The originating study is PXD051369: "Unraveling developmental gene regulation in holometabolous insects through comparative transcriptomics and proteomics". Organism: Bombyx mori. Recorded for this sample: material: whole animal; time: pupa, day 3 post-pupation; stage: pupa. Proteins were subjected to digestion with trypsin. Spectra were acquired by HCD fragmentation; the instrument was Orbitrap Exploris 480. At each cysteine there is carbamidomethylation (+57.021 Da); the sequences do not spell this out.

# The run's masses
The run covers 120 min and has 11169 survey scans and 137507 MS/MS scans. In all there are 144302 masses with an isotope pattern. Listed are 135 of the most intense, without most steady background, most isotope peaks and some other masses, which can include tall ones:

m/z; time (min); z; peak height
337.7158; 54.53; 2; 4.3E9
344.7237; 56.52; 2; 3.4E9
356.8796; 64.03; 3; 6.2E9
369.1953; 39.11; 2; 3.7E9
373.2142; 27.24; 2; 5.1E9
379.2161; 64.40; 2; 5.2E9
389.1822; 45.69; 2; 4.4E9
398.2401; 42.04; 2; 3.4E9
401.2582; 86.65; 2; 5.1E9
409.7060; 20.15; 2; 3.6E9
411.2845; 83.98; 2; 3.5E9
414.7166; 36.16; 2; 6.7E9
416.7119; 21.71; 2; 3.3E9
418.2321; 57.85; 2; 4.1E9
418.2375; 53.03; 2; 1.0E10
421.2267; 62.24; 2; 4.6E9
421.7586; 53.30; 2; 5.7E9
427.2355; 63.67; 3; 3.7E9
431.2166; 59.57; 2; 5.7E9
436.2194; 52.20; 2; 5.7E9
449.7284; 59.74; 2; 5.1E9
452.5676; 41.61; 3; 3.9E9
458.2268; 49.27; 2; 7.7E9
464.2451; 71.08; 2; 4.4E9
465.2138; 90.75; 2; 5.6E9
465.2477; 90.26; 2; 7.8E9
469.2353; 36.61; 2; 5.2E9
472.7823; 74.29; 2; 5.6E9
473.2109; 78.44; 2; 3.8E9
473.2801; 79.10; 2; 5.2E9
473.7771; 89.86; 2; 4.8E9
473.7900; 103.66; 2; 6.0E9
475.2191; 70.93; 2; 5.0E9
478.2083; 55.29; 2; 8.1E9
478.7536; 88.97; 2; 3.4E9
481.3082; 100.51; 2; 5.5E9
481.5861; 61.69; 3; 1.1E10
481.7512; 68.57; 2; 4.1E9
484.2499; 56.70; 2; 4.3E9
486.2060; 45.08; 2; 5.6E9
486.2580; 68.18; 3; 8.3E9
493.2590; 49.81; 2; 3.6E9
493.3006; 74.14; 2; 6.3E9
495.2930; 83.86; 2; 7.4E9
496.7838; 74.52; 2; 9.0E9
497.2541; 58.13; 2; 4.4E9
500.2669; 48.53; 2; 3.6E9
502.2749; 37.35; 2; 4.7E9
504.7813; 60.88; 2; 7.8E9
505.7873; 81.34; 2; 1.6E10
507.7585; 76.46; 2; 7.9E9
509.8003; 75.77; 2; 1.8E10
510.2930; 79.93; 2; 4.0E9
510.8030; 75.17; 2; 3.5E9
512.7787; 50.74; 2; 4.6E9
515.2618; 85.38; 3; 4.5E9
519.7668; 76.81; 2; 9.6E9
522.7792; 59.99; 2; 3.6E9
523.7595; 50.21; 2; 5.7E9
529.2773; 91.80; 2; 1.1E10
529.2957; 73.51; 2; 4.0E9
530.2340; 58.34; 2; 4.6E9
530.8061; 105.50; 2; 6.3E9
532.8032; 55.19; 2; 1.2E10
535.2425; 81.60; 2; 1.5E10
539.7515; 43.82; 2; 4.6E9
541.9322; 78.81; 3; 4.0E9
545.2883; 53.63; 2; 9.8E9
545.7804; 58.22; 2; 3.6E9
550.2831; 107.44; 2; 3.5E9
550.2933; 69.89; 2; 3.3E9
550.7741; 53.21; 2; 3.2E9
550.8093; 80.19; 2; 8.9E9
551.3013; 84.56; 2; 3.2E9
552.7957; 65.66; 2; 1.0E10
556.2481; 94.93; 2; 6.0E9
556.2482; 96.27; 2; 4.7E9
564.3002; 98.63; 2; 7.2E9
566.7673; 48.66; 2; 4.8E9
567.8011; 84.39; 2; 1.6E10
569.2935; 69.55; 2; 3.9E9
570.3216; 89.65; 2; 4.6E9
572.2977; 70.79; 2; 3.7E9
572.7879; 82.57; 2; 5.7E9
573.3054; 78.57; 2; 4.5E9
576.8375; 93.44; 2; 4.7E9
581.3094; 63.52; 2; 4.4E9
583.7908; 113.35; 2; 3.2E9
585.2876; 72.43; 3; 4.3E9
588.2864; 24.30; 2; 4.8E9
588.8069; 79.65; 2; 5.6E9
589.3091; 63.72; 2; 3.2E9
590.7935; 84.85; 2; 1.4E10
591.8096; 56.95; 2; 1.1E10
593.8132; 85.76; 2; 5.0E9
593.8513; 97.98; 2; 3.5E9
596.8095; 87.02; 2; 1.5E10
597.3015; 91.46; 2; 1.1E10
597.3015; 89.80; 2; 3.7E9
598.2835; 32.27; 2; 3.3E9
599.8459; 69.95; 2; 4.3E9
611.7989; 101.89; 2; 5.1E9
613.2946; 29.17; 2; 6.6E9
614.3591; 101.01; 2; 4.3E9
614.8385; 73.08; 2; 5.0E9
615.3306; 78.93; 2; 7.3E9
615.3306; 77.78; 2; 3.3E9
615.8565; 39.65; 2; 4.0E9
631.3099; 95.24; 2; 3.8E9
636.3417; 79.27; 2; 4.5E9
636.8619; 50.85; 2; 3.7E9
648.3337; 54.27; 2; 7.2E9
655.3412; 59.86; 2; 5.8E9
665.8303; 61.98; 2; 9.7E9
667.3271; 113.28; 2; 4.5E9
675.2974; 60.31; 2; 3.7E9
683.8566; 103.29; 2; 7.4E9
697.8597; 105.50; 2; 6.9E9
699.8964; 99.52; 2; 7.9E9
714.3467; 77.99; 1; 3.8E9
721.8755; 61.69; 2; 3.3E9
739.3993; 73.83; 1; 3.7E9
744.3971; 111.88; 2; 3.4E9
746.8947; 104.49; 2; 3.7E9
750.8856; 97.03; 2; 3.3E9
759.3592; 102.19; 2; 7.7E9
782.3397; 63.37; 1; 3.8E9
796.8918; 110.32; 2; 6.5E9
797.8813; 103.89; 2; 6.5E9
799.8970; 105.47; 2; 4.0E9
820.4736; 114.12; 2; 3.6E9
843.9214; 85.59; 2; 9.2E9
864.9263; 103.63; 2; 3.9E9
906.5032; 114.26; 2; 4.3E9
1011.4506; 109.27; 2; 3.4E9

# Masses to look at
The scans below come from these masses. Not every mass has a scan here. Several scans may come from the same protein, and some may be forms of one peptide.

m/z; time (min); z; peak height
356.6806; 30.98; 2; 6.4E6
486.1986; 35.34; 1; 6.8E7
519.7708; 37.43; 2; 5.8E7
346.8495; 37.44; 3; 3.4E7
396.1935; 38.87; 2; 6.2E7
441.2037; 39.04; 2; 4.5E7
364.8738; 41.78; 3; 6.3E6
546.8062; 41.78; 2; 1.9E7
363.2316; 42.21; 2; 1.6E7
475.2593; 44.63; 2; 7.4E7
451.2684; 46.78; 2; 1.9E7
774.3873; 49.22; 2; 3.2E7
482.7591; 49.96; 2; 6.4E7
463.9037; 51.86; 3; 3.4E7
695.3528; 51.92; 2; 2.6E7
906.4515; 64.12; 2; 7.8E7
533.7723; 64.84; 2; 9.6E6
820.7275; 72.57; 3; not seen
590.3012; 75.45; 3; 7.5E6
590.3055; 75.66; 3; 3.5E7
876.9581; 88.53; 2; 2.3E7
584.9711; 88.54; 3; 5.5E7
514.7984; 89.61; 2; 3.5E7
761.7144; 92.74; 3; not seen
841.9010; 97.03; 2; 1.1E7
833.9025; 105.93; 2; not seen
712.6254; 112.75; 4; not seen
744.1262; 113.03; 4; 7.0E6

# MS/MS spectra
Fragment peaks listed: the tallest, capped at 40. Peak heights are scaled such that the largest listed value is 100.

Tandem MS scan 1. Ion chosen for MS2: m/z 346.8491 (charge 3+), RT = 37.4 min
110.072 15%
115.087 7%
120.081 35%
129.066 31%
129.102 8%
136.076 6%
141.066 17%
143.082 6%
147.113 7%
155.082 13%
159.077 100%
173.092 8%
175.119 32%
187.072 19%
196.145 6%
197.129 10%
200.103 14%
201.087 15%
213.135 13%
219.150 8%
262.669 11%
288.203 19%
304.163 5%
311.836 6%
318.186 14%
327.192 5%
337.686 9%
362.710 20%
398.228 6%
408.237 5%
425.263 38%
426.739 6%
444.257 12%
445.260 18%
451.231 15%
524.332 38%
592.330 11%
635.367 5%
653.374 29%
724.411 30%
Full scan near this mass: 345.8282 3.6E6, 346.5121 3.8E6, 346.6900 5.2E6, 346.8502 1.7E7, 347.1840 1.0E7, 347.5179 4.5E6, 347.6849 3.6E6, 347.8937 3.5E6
Proposed sequence: DAGAAEVHIR
Confidence: near certain, 99%
Source protein: Amidophosphoribosyltransferase (A0A8R2R3B9)
Identified fragments:
159.077	a2
425.263	y3
524.332	y4
175.119	y1
129.066	internal AG
724.411	y6
653.374	y5
362.710	y6²⁺
187.072	b2
288.203	y2
201.087	internal AE
110.072	immonium H
318.186	y5-H2O²⁺
200.103	internal AGA
213.135	y3²⁺
262.669	y4²⁺
173.092	internal AE-CO
115.087	internal AA-CO
143.082	internal AA
426.739	y8²⁺
398.228	y7²⁺
408.237	y3-NH3
327.192	y5²⁺
635.367	y5-H2O

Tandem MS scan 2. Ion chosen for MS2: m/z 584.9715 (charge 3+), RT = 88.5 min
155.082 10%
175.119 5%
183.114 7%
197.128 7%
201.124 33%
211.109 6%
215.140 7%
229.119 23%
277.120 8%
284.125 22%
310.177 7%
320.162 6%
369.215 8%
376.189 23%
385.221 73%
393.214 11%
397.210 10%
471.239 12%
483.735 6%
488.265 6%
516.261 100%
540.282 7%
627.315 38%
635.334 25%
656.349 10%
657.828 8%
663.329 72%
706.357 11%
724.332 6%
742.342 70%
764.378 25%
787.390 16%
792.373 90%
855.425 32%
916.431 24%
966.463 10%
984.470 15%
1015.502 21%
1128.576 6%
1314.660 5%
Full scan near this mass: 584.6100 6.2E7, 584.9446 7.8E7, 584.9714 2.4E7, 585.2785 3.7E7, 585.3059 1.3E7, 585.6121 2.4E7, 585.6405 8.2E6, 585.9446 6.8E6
Proposed sequence: EVLPGEIVEMSSHGIR
Confidence: near certain, 99%
Source protein: Amidophosphoribosyltransferase (A0A8R2R3B9)
Identified fragments:
201.124	a2
916.431	y8
229.119	b2
1015.502	y9
787.390	y7
471.239	y13³⁺
706.357	y13²⁺
656.349	y6
657.828	y12²⁺
211.109	b2-H2O
1128.576	y10
320.162	y6-NH3²⁺
1314.660	y12
175.119	y1

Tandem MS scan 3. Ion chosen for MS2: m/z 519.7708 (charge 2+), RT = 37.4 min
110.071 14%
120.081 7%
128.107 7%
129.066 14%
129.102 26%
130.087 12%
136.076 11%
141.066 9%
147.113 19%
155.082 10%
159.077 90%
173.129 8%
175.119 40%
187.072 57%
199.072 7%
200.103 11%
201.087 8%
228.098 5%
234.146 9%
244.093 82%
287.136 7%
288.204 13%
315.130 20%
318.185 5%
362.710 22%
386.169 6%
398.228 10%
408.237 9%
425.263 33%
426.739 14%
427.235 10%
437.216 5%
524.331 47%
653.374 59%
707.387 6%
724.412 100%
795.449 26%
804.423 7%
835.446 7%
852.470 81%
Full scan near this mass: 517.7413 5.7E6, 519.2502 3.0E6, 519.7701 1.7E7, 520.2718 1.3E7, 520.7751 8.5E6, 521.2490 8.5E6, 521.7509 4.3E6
Same neutral mass as scan 1, in a different charge state and at about the same time. Shared peaks include that scan's y2, y3, y4, y5, y6, y6²⁺, y7²⁺ and y8²⁺.
Proposed sequence: DAGAAEVHIR
Confidence: near certain, 99%
Source protein: Amidophosphoribosyltransferase (A0A8R2R3B9)
Identified fragments:
724.412	y6
159.077	a2
244.093	b3
852.470	y8
653.374	y5
187.072	b2
524.331	y4
175.119	y1
425.263	y3
795.449	y7
362.710	y6²⁺
315.130	b4
129.066	internal AG
110.071	immonium H
426.739	y8²⁺
288.204	y2
200.103	internal AGA
398.228	y7²⁺
408.237	y3-NH3
201.087	internal AE
835.446	y8-NH3
287.136	a4
386.169	b5
707.387	y6-NH3
437.216	internal AEVH
318.185	y5-H2O²⁺

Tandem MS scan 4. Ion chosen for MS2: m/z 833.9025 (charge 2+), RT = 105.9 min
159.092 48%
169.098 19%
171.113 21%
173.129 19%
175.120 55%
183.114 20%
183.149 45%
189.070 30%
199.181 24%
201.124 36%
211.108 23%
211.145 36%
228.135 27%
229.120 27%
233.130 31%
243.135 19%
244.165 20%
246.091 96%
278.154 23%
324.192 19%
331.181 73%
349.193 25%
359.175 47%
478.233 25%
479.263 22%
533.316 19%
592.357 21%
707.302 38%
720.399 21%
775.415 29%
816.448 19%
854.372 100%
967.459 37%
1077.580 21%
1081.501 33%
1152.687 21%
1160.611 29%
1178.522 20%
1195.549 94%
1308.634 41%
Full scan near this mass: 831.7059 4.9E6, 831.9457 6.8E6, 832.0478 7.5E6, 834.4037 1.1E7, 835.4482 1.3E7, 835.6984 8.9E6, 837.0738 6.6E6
Proposed sequence: GMGLINNIFNDEAMK
Confidence: near certain, 99%
Source protein: Amidophosphoribosyltransferase (A0A8R2R3B9)
Identified fragments:
854.372	y7
246.091	b3
1195.549	y10
331.181	y3-H2O
359.175	b4
1308.634	y11
707.302	y6
967.459	y8
1081.501	y9
189.070	b2
228.135	internal IN
349.193	y3
478.233	y4
278.154	y2
171.113	internal GL
1178.522	y10-NH3

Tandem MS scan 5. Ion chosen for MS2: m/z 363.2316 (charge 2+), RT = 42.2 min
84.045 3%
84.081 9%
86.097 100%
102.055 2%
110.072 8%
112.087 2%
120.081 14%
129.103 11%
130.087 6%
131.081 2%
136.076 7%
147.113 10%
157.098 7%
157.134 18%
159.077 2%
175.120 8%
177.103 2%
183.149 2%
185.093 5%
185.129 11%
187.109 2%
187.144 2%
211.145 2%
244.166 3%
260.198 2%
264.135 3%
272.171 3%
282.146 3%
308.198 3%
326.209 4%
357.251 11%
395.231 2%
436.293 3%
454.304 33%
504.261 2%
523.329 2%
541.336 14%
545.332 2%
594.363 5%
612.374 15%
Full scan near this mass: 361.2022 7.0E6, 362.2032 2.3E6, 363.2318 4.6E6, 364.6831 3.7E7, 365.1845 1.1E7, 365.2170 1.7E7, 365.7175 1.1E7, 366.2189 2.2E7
Proposed sequence: IASPPLK
Confidence: near certain, 98%
Source protein: Amidophosphoribosyltransferase (A0A8R2R3B9)
Identified fragments:
86.097	immonium L/I
454.304	y4
157.134	a2
612.374	y6
541.336	y5
129.103	y1-H2O
357.251	y3
185.129	b2
147.113	y1
84.081	immonium K-NH3
157.098	internal SP-CO
130.087	y1-NH3
594.363	y6-H2O
185.093	internal SP
308.198	internal PPL
282.146	internal SPP
244.166	a3
264.135	internal SPP-H2O
436.293	y4-H2O
260.198	y2
523.329	y5-H2O
183.149	internal PL-CO
395.231	internal SPPL
131.081	internal AS-CO
211.145	internal PL
159.077	internal AS

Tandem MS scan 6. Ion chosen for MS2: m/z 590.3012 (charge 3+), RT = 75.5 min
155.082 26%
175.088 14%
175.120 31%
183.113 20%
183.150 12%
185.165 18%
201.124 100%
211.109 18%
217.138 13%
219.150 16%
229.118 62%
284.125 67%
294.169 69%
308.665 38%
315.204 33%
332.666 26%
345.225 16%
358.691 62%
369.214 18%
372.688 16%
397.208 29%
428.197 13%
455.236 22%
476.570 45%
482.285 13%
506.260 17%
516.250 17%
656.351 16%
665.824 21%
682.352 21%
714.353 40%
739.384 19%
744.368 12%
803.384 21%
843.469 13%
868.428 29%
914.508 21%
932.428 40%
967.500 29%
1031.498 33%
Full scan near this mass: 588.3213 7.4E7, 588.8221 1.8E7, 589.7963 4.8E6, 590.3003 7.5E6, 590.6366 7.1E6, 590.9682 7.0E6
Against scan 2, this peptide measures about 15.99 Da heavier. The peaks in common include that scan's b2, y1 and y6. Shifted by that mass, divided by the ion's charge: scan 2's y7 to 803.384, y8 to 932.428, y9 to 1031.498, y12²⁺ to 665.824, y13²⁺ to 714.353.
Proposed sequence: EVLPGEIVEM(+15.99)SSHGIR
Confidence: near certain, 99%
Source protein: Amidophosphoribosyltransferase (A0A8R2R3B9)
Identified fragments:
201.124	a2
284.125	internal PGE
229.118	b2
476.570	y13³⁺
932.428	y8
714.353	y13²⁺
1031.498	y9
175.120	y1
868.428	y8-CH4SO
967.500	y9-CH4SO
397.208	internal LPGE
665.824	y12²⁺
682.352	y13-CH4SO²⁺
803.384	y7
739.384	y7-CH4SO
211.109	b2-H2O
516.250	y9²⁺
345.225	y3
656.351	y6
482.285	y4

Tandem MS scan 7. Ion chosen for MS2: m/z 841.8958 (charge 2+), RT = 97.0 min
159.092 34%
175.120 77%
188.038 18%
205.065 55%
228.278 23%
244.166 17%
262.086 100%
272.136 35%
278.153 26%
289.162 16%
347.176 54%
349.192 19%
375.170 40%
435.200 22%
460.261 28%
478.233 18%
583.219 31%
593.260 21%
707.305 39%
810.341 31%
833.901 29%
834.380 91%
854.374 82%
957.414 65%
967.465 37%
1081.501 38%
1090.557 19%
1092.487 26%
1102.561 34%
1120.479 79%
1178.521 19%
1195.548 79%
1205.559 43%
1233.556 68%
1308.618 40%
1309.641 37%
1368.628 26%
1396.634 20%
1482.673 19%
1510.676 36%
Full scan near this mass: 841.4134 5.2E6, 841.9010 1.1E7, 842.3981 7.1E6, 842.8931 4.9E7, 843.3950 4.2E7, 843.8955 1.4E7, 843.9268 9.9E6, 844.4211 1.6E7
Against scan 4, the neutral mass is about 15.99 Da heavier. Recurring here: that scan's y3, y4, y6, y7, y8, y9, y10 and y11. Shifted by that mass: that scan's b3 to 262.086, b4 to 375.170.
Proposed sequence: GM(+15.99)GLINNIFNDEAMK
Confidence: near certain, 99%
Source protein: Amidophosphoribosyltransferase (A0A8R2R3B9)
Identified fragments:
262.086	b3
854.374	y7
1195.548	y10
205.065	b2
347.176	a4
1205.559	b11
375.170	b4
1308.618	y11
707.305	y6
1081.501	y9
967.465	y8
278.153	y2
593.260	y5
1178.521	y10-NH3
349.192	y3
478.233	y4

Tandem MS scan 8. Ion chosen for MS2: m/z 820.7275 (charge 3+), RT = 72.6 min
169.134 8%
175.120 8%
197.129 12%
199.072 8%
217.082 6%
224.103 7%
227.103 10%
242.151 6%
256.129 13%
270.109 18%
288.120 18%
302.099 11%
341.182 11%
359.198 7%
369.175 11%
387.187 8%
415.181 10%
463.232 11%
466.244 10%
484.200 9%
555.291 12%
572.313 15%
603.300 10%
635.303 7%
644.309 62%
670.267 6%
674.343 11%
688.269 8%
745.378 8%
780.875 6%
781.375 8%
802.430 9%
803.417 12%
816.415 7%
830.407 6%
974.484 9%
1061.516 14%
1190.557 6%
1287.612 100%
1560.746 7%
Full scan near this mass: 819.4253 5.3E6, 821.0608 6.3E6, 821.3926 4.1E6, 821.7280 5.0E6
Proposed sequence: ESAVDADIVSSVPESGTAAAHGYAR
Confidence: near certain, 99%
Source protein: Amidophosphoribosyltransferase (A0A8R2R3B9)
Identified fragments:
1287.612	y13
644.309	y13²⁺
270.109	b3-H2O
288.120	b3
1061.516	y11
197.129	internal VP
369.175	b4-H2O
302.099	internal DAD
674.343	y6
603.300	y5
466.244	y4
227.103	internal PE
415.181	internal DADI
974.484	y10
484.200	b5-H2O
199.072	b2-H2O
781.375	y16²⁺ 13C
169.134	internal VP-CO
745.378	y7
387.187	b4
175.120	y1
1560.746	y16
635.303	y13-H2O²⁺
816.415	y8
217.082	b2
830.407	y17²⁺
780.875	y16²⁺
670.267	b7-H2O
1190.557	y12

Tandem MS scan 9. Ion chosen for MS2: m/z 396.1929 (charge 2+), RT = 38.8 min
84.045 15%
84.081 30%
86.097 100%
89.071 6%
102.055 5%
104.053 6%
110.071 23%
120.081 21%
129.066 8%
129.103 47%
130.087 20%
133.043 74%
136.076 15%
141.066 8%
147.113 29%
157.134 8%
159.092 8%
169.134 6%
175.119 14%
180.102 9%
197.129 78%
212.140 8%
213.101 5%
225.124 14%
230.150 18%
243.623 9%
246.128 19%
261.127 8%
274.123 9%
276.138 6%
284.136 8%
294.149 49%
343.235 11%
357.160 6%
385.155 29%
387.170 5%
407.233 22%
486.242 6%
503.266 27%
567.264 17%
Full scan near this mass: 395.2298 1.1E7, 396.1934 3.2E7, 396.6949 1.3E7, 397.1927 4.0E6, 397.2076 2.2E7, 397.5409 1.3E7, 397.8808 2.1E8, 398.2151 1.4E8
Proposed sequence: no peptide assigned

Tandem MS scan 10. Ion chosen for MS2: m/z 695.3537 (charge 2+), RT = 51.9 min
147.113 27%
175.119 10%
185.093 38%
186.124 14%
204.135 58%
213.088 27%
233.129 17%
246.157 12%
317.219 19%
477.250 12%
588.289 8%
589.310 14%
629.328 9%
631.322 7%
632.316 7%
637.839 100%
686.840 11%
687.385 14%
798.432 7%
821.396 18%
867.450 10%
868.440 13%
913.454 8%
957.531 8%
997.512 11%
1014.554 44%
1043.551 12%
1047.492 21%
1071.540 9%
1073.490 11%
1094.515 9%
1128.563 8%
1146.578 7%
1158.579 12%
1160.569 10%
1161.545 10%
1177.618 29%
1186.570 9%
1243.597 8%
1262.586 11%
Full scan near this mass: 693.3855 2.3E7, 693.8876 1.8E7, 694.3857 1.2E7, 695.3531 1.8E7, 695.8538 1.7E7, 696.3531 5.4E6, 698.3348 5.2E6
Proposed sequence: DPYGNRPLCLGK
Confidence: near certain, 99%
Source protein: Amidophosphoribosyltransferase (A0A8R2R3B9)
Identified fragments:
637.839	y11²⁺
204.135	y2
1014.554	y9
185.093	a2
1177.618	y10
147.113	y1
213.088	b2
317.219	y3
186.124	y2-H2O
687.385	y6
589.310	y10²⁺
477.250	y4
1158.579	a10
1073.490	b9
686.840	prec-NH3²⁺
629.328	y11-NH3²⁺
1186.570	b10
588.289	internal PYGNR
1243.597	b11
913.454	b8
957.531	y8

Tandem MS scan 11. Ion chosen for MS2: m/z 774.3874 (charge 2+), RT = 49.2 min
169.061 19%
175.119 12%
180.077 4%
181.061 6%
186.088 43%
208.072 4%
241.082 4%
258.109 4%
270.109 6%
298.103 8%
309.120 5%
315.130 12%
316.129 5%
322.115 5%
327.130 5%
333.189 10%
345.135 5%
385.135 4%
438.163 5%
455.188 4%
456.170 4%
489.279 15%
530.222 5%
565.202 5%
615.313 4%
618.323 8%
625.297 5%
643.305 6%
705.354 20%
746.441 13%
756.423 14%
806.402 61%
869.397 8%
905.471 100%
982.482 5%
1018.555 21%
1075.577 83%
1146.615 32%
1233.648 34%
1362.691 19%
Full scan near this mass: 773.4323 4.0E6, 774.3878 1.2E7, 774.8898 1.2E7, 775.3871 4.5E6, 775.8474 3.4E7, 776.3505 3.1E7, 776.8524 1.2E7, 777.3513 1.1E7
Proposed sequence: GQESAGIVTSEGVSAR
Confidence: near certain, 99%
Source protein: Amidophosphoribosyltransferase (A0A8R2R3B9)
Identified fragments:
905.471	y9
1075.577	y11
806.402	y8
186.088	b2
1233.648	y13
1146.615	y12
1018.555	y10
705.354	y7
1362.691	y14
169.061	b2-NH3
489.279	y5
175.119	y1
315.130	b3
333.189	y3
298.103	b3-NH3
618.323	y6
643.305	b7
625.297	b7-H2O
530.222	b6
385.135	b4-NH3
258.109	internal QE
615.313	a7
456.170	b5-NH3
455.188	b5-H2O

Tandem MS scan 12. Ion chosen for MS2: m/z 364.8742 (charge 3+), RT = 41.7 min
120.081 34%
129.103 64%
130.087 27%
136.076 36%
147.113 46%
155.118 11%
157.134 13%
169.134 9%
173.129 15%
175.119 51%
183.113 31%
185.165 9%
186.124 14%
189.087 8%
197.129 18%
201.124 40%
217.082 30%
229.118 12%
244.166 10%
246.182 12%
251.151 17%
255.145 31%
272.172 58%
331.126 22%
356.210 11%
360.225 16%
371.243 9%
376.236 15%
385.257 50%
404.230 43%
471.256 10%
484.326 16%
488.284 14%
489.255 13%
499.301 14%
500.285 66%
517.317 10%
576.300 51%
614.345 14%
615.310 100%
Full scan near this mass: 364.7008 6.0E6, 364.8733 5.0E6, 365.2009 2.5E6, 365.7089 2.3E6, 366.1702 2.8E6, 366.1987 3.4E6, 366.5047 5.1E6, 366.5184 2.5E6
Proposed sequence: KFGALSENVK
Confidence: near certain, 99%
Source protein: Amidophosphoribosyltransferase (A0A8R2R3B9)
Identified fragments:
500.285	b5-NH3
129.103	y1-H2O
576.300	y5
147.113	y1
404.230	b4
120.081	immonium F
130.087	y1-NH3
331.126	internal SEN
360.225	y3
376.236	a4
499.301	b5-H2O
246.182	y2
471.256	y4-H2O
517.317	b5

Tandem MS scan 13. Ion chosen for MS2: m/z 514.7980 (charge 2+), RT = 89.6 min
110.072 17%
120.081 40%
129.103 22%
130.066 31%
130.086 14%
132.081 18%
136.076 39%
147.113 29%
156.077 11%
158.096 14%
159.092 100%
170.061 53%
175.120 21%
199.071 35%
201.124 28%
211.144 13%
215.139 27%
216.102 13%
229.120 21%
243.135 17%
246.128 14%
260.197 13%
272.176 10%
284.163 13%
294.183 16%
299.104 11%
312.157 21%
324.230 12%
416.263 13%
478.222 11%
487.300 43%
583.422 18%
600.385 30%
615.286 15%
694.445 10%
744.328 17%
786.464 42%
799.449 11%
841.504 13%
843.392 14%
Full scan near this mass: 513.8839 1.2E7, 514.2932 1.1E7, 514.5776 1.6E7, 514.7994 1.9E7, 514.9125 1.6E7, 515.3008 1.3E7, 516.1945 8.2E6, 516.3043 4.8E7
Proposed sequence: LEWLAAAVR
Confidence: near certain, 99%
Source protein: DUF155 domain-containing protein (A0A8R1WIQ8)
Identified fragments:
159.092	immonium W
487.300	y5
786.464	y7
600.385	y6
215.139	a2
175.120	y1
243.135	b2
416.263	y4

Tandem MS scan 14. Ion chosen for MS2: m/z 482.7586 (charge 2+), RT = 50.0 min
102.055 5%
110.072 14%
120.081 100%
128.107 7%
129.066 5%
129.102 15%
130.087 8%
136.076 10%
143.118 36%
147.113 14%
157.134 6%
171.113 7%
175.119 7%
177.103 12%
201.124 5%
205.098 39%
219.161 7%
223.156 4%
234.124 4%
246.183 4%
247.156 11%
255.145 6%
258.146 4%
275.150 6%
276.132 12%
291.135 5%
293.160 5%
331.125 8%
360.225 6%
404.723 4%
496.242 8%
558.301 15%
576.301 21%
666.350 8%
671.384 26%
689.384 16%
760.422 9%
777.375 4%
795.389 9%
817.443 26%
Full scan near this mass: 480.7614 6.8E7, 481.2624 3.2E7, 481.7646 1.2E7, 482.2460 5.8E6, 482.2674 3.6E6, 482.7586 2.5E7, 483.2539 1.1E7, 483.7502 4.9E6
Against scan 12, this peptide measures about 128.10 Da lighter. Recurring here: that scan's y1, y2, y3 and y5. Shifted by that mass: that scan's b4 to 276.132 (b3 here).
Proposed sequence: FGALSENVK
Confidence: near certain, 99%
Source protein: Amidophosphoribosyltransferase (A0A8R2R3B9)
Identified fragments:
120.081	immonium F
205.098	b2
817.443	y8
576.301	y5
689.384	y6
129.102	y1-H2O
147.113	y1
276.132	b3
177.103	a2
760.422	y7
331.125	internal SEN
130.087	y1-NH3
360.225	y3
102.055	immonium E
129.066	internal GA
201.124	internal LS
246.183	y2

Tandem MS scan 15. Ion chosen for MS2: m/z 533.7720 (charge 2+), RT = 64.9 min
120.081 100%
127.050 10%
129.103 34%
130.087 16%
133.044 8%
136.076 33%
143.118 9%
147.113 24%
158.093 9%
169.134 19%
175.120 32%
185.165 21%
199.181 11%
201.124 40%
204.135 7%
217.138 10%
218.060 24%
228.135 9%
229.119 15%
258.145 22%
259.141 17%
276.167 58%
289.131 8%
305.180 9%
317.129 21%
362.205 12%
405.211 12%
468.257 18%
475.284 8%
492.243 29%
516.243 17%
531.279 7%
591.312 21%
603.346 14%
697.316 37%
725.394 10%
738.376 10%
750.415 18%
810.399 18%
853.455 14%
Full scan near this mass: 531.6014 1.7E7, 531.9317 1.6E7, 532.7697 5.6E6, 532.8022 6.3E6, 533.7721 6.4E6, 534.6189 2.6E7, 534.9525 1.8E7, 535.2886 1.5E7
Proposed sequence: CGVFGAIGTGK
Confidence: near certain, 99%
Source protein: Amidophosphoribosyltransferase (A0A8R2R3B9)
Identified fragments:
120.081	immonium F
129.103	y1-H2O
218.060	b2
147.113	y1
317.129	b3
750.415	y8
130.087	y1-NH3
603.346	y7
362.205	y4
305.180	y3
133.044	a1
475.284	y5
289.131	a3
204.135	y2

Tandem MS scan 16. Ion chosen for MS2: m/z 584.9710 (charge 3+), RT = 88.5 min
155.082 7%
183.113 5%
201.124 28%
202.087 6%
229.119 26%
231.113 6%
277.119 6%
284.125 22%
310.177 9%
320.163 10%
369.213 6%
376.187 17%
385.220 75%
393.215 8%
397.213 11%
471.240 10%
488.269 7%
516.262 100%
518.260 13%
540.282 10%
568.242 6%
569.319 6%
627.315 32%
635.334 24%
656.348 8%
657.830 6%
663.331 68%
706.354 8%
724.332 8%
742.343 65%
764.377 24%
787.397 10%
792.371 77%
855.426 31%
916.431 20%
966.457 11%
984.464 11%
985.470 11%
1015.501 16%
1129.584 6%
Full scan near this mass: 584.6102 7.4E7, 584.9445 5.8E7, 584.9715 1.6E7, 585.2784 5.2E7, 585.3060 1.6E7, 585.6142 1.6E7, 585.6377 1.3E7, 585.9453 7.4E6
The same precursor as scan 2 and at about the same time. Recurring here: that scan's b2, y6, y7, y8, y9, y12²⁺, y13²⁺ and y13³⁺.
Proposed sequence: EVLPGEIVEMSSHGIR
Confidence: near certain, 99%
Source protein: Amidophosphoribosyltransferase (A0A8R2R3B9)
Identified fragments:
201.124	a2
229.119	b2
916.431	y8
1015.501	y9
787.397	y7
471.240	y13³⁺
320.163	y6-NH3²⁺
706.354	y13²⁺
656.348	y6
569.319	y5
657.830	y12²⁺

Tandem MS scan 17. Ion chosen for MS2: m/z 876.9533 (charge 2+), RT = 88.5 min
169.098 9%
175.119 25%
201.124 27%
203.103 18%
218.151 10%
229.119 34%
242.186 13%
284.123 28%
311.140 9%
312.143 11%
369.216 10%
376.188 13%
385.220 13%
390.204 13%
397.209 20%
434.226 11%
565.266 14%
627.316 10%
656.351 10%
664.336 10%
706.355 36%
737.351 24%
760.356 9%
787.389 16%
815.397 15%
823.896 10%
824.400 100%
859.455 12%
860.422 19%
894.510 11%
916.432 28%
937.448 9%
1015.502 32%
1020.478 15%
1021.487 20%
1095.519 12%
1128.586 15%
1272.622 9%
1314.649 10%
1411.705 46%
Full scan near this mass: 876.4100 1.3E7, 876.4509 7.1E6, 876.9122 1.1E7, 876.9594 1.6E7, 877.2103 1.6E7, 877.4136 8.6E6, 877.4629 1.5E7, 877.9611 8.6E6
The same neutral mass as scan 2, at another charge and at about the same time. Shared peaks include that scan's y1, y6, y7, y8, y9, y10, y12 and y13²⁺.
Proposed sequence: EVLPGEIVEMSSHGIR
Confidence: near certain, 99%
Source protein: Amidophosphoribosyltransferase (A0A8R2R3B9)
Identified fragments:
1411.705	y13
706.355	y13²⁺
229.119	b2
1015.502	y9
916.432	y8
284.123	internal PGE
201.124	a2
175.119	y1
397.209	internal LPGE
787.389	y7
1128.586	y10
656.351	y6
1314.649	y12
Likely co-fragmented peptide: LKPAFIKPHGTVTAANASFLTDGASACLVMSEAK/4 at m/z 876.71, with y2 218.151, b2 242.186, y4 434.226, y5 565.266, y6 664.336, y8 937.448, y10 1095.519

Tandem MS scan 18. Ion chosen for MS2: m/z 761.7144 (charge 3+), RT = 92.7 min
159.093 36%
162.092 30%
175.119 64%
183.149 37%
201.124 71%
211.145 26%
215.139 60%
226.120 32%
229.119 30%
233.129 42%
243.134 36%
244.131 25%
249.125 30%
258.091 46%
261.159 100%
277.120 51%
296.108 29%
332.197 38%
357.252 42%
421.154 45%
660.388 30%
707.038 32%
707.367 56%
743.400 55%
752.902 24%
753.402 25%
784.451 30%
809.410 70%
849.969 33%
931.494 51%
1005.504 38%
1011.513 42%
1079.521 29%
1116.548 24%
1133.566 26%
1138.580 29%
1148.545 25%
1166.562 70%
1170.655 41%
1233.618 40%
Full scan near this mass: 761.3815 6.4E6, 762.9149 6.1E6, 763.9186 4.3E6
Proposed sequence: YPCYMGINIPTREELIANK selected as M+1
Confidence: very likely, 90%
Source protein: Amidophosphoribosyltransferase (A0A8R2R3B9)
Identified fragments:
261.159	y2
931.494	y16²⁺
421.154	b3
233.129	a2
1011.513	b17²⁺
1170.655	y10
332.197	y3
849.969	y15²⁺
784.451	y14²⁺
244.131	y2-NH3

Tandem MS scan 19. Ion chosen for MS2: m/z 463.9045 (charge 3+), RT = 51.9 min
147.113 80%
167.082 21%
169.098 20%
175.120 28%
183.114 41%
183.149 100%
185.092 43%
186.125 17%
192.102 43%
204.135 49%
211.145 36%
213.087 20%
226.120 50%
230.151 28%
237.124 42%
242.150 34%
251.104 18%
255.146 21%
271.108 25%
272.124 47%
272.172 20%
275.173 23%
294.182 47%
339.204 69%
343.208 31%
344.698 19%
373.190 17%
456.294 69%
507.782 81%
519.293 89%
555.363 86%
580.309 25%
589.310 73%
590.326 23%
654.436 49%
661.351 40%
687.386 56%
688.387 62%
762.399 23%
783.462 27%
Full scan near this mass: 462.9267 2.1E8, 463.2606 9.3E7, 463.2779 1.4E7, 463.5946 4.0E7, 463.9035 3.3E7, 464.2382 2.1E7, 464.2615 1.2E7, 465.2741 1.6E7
The same neutral mass as scan 10, in a different charge state and at about the same time. The peaks in common include scan 10's b2, y1, y2, y6 and y10²⁺.
Proposed sequence: DPYGNRPLCLGK
Confidence: near certain, 99%
Source protein: Amidophosphoribosyltransferase (A0A8R2R3B9)
Identified fragments:
507.782	y9²⁺
147.113	y1
589.310	y10²⁺
687.386	y6
204.135	y2
185.092	a2
213.087	b2
186.125	y2-H2O
Likely co-fragmented peptide: AAEVVLAPR/2 at m/z 463.28, with y1 175.120, b3 272.124, y2 272.172, y3 343.208, y4 456.294, y5 555.363

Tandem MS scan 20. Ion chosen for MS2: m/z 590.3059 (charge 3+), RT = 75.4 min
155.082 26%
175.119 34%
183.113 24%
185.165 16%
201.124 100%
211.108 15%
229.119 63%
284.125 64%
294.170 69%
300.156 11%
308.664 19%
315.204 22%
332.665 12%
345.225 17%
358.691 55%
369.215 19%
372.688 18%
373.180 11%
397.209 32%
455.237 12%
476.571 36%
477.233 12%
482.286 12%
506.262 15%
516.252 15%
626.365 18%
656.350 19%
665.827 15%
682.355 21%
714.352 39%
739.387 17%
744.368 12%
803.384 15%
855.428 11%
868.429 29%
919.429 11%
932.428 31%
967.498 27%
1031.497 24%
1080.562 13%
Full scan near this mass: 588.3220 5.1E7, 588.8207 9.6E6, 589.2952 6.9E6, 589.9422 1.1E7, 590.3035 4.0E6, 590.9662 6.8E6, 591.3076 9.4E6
The same precursor as scan 6 and at about the same time. Recurring here: that scan's y6, y7, y8, y9, y9²⁺, y12²⁺, y13²⁺ and y13³⁺.
Proposed sequence: EVLPGEIVEM(+15.99)SSHGIR
Confidence: very likely, 90%
Source protein: Amidophosphoribosyltransferase (A0A8R2R3B9)
Identified fragments:
201.124	a2
284.125	internal PGE
229.119	b2
714.352	y13²⁺
476.571	y13³⁺
175.119	y1
397.209	internal LPGE
932.428	y8
868.429	y8-CH4SO
967.498	y9-CH4SO
1031.497	y9
682.355	y13-CH4SO²⁺
656.350	y6
739.387	y7-CH4SO
345.225	y3
665.827	y12²⁺
211.108	b2-H2O
803.384	y7
516.252	y9²⁺
482.286	y4
300.156	internal GEI

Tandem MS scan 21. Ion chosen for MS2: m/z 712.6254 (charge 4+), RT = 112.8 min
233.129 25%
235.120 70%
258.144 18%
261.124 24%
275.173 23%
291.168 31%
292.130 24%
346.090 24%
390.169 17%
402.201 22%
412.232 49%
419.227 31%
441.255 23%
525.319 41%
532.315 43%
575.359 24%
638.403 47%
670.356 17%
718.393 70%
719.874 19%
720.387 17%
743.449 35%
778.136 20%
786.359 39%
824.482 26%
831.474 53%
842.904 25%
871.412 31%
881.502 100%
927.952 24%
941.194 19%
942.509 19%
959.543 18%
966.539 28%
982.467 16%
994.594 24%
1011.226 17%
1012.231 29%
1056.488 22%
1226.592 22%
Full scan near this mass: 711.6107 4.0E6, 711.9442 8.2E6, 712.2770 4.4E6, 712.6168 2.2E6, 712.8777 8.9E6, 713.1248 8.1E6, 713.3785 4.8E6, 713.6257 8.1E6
Proposed sequence: unassigned
A peptide near this m/z would explain some peaks: GIPHIYEGDLMKEEELLGWLLHQK/4 at m/z 712.87, with y2 275.173, y3 412.232, y5 638.403, y6 824.482, y7 881.502, b9 982.467, b11 1226.592

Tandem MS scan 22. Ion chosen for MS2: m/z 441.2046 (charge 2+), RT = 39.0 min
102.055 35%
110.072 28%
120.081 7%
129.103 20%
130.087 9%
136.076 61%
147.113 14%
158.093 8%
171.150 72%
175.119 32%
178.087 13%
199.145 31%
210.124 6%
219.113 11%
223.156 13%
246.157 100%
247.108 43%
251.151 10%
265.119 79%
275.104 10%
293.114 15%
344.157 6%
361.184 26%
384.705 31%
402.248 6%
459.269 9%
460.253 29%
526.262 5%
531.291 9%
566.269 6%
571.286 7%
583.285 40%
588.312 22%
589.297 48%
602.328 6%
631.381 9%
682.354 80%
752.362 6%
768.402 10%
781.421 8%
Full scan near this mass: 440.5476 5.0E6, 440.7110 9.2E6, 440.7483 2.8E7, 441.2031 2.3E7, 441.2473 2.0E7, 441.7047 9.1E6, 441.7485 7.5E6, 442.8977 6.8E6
Proposed sequence: not identified

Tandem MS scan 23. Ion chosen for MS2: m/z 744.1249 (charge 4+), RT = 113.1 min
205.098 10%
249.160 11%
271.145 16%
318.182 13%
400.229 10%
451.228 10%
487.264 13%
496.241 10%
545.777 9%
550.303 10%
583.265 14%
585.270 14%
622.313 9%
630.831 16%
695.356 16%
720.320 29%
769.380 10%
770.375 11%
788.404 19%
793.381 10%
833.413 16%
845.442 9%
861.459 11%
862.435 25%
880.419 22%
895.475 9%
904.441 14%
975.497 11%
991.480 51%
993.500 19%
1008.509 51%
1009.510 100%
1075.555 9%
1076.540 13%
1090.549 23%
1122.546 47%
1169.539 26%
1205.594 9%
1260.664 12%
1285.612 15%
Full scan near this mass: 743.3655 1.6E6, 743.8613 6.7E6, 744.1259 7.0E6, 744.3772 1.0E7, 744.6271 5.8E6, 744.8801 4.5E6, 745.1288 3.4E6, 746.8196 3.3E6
Proposed sequence: LAEHVGADSLEYLSVEGLVSAIHYNMR
Confidence: near certain, 99%
Source protein: Amidophosphoribosyltransferase (A0A8R2R3B9)
Identified fragments:
991.480	y8
1122.546	b11
720.320	y5
1090.549	y9
880.419	b9
788.404	y14²⁺
993.500	b10
630.831	y11²⁺
695.356	y12²⁺
833.413	y6
1285.612	b12
583.265	y4
904.441	y7
1260.664	y11
975.497	b10-H2O
451.228	b4
793.381	b8
550.303	b5
496.241	y8²⁺
545.777	y9²⁺
622.313	y11-NH3²⁺

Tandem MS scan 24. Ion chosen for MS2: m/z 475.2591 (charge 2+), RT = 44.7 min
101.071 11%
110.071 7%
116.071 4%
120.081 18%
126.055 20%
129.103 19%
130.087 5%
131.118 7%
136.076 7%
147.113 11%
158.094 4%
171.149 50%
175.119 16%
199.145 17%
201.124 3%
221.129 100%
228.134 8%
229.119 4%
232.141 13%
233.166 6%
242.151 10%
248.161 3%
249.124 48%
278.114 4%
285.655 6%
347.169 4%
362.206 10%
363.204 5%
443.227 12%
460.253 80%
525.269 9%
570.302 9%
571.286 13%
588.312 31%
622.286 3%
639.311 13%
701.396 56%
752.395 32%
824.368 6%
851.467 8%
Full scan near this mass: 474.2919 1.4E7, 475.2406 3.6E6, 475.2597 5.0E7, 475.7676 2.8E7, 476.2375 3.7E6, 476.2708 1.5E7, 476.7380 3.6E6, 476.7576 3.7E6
Proposed sequence: TFIQPSTR
Confidence: near certain, 99%
Source protein: Amidophosphoribosyltransferase (A0A8R2R3B9)
Identified fragments:
221.129	a2
460.253	y4
701.396	y6
249.124	b2
588.312	y5
120.081	immonium F
175.119	y1
571.286	y5-NH3
443.227	y4-NH3
101.071	immonium Q
362.206	b3
242.151	internal IQ
285.655	y5-H2O²⁺
363.204	y3
158.094	y1-NH3

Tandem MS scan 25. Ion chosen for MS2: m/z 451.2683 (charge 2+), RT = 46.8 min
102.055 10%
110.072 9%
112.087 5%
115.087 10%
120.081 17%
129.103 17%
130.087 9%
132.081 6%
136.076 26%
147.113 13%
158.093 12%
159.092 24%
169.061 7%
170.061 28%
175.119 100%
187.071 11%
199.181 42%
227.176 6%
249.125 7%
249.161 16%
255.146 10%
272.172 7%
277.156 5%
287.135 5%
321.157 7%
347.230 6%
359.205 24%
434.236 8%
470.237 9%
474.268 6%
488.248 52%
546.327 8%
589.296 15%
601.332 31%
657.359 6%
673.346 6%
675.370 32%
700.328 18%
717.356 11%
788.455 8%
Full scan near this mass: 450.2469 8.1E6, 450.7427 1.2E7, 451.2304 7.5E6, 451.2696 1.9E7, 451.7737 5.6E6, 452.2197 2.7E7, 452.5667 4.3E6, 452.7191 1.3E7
Proposed sequence: LIEAQSLK
Confidence: very likely, 90%
Source protein: Ig-like domain-containing protein (A0A8R2LZM4)
Identified fragments:
199.181	a2
675.370	y6
129.103	y1-H2O
147.113	y1
102.055	immonium E
130.087	y1-NH3
788.455	y7
546.327	y5
347.230	y3
657.359	y6-H2O
227.176	b2
287.135	internal AQS

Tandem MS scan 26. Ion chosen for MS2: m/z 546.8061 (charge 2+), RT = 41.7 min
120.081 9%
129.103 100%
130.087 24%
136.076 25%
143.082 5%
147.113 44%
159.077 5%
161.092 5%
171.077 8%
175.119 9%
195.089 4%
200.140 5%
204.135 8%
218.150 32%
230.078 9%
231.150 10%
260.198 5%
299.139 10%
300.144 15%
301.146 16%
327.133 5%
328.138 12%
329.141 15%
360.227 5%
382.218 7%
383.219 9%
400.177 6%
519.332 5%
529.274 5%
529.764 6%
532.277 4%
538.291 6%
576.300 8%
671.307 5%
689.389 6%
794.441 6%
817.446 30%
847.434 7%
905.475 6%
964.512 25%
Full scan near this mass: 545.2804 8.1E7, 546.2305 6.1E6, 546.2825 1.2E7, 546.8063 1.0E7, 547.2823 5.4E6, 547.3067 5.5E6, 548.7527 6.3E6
Same neutral mass as scan 12, at another charge and at about the same time. The peaks in common include scan 12's y1, y3 and y5.
Proposed sequence: KFGALSENVK
Confidence: near certain, 99%
Source protein: Amidophosphoribosyltransferase (A0A8R2R3B9)
Identified fragments:
129.103	y1-H2O
147.113	y1
817.446	y8
964.512	y9
130.087	y1-NH3
120.081	immonium F
576.300	y5
847.434	b8
689.389	y6
538.291	prec-NH3²⁺
360.227	y3

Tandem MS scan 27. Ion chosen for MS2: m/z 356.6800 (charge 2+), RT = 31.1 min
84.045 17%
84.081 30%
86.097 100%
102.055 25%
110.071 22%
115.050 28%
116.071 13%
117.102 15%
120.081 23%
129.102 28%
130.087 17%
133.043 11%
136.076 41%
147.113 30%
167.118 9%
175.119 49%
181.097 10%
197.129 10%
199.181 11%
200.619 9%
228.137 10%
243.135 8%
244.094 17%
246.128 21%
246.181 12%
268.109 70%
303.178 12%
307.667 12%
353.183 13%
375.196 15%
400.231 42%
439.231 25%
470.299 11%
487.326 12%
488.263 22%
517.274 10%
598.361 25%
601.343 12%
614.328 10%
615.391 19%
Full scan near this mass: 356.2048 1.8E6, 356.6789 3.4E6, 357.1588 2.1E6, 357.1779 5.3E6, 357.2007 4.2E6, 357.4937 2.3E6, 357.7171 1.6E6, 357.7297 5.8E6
Proposed sequence: unidentified

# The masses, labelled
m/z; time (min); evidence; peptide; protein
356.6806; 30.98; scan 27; no label; -
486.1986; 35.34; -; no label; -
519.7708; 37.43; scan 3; DAGAAEVHIR; Amidophosphoribosyltransferase (A0A8R2R3B9)
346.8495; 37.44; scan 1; DAGAAEVHIR; Amidophosphoribosyltransferase (A0A8R2R3B9)
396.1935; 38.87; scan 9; no label; -
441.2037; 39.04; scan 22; no label; -
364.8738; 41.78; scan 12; KFGALSENVK; Amidophosphoribosyltransferase (A0A8R2R3B9)
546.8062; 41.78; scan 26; KFGALSENVK; Amidophosphoribosyltransferase (A0A8R2R3B9)
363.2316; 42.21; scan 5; IASPPLK; Amidophosphoribosyltransferase (A0A8R2R3B9)
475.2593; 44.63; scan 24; TFIQPSTR; Amidophosphoribosyltransferase (A0A8R2R3B9)
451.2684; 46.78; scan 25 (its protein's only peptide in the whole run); LIEAQSLK; Ig-like domain-containing protein (A0A8R2LZM4) (rests on one peptide)
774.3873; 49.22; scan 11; GQESAGIVTSEGVSAR; Amidophosphoribosyltransferase (A0A8R2R3B9)
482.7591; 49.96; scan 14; FGALSENVK; Amidophosphoribosyltransferase (A0A8R2R3B9)
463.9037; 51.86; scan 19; DPYGNRPLCLGK; Amidophosphoribosyltransferase (A0A8R2R3B9)
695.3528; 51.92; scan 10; DPYGNRPLCLGK; Amidophosphoribosyltransferase (A0A8R2R3B9)
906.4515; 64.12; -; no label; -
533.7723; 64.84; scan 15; CGVFGAIGTGK; Amidophosphoribosyltransferase (A0A8R2R3B9)
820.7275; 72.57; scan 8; ESAVDADIVSSVPESGTAAAHGYAR; Amidophosphoribosyltransferase (A0A8R2R3B9)
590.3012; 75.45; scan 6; EVLPGEIVEM(+15.99)SSHGIR; Amidophosphoribosyltransferase (A0A8R2R3B9)
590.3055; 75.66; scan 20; EVLPGEIVEM(+15.99)SSHGIR; Amidophosphoribosyltransferase (A0A8R2R3B9)
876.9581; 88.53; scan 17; EVLPGEIVEMSSHGIR; Amidophosphoribosyltransferase (A0A8R2R3B9)
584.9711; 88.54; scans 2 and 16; EVLPGEIVEMSSHGIR; Amidophosphoribosyltransferase (A0A8R2R3B9)
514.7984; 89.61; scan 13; LEWLAAAVR; DUF155 domain-containing protein (A0A8R1WIQ8)
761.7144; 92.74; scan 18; YPCYMGINIPTREELIANK selected as M+1; Amidophosphoribosyltransferase (A0A8R2R3B9)
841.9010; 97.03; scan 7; GM(+15.99)GLINNIFNDEAMK; Amidophosphoribosyltransferase (A0A8R2R3B9)
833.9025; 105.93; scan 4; GMGLINNIFNDEAMK; Amidophosphoribosyltransferase (A0A8R2R3B9)
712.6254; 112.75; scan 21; no label; -
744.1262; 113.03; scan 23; LAEHVGADSLEYLSVEGLVSAIHYNMR; Amidophosphoribosyltransferase (A0A8R2R3B9)

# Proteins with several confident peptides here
- Scans 1, 2, 3, 4, 5, 6, 7, 8, 10, 11, 12, 14, 15, 16, 17, 18, 19, 20, 23, 24 and 26: 13 peptides of Amidophosphoribosyltransferase (A0A8R2R3B9). These scans cover residues 60-70, 92-107, 114-128, 246-257, 313-328, 377-401, 658-665, 674-683, 709-744 and 750-776 of its 804 residues.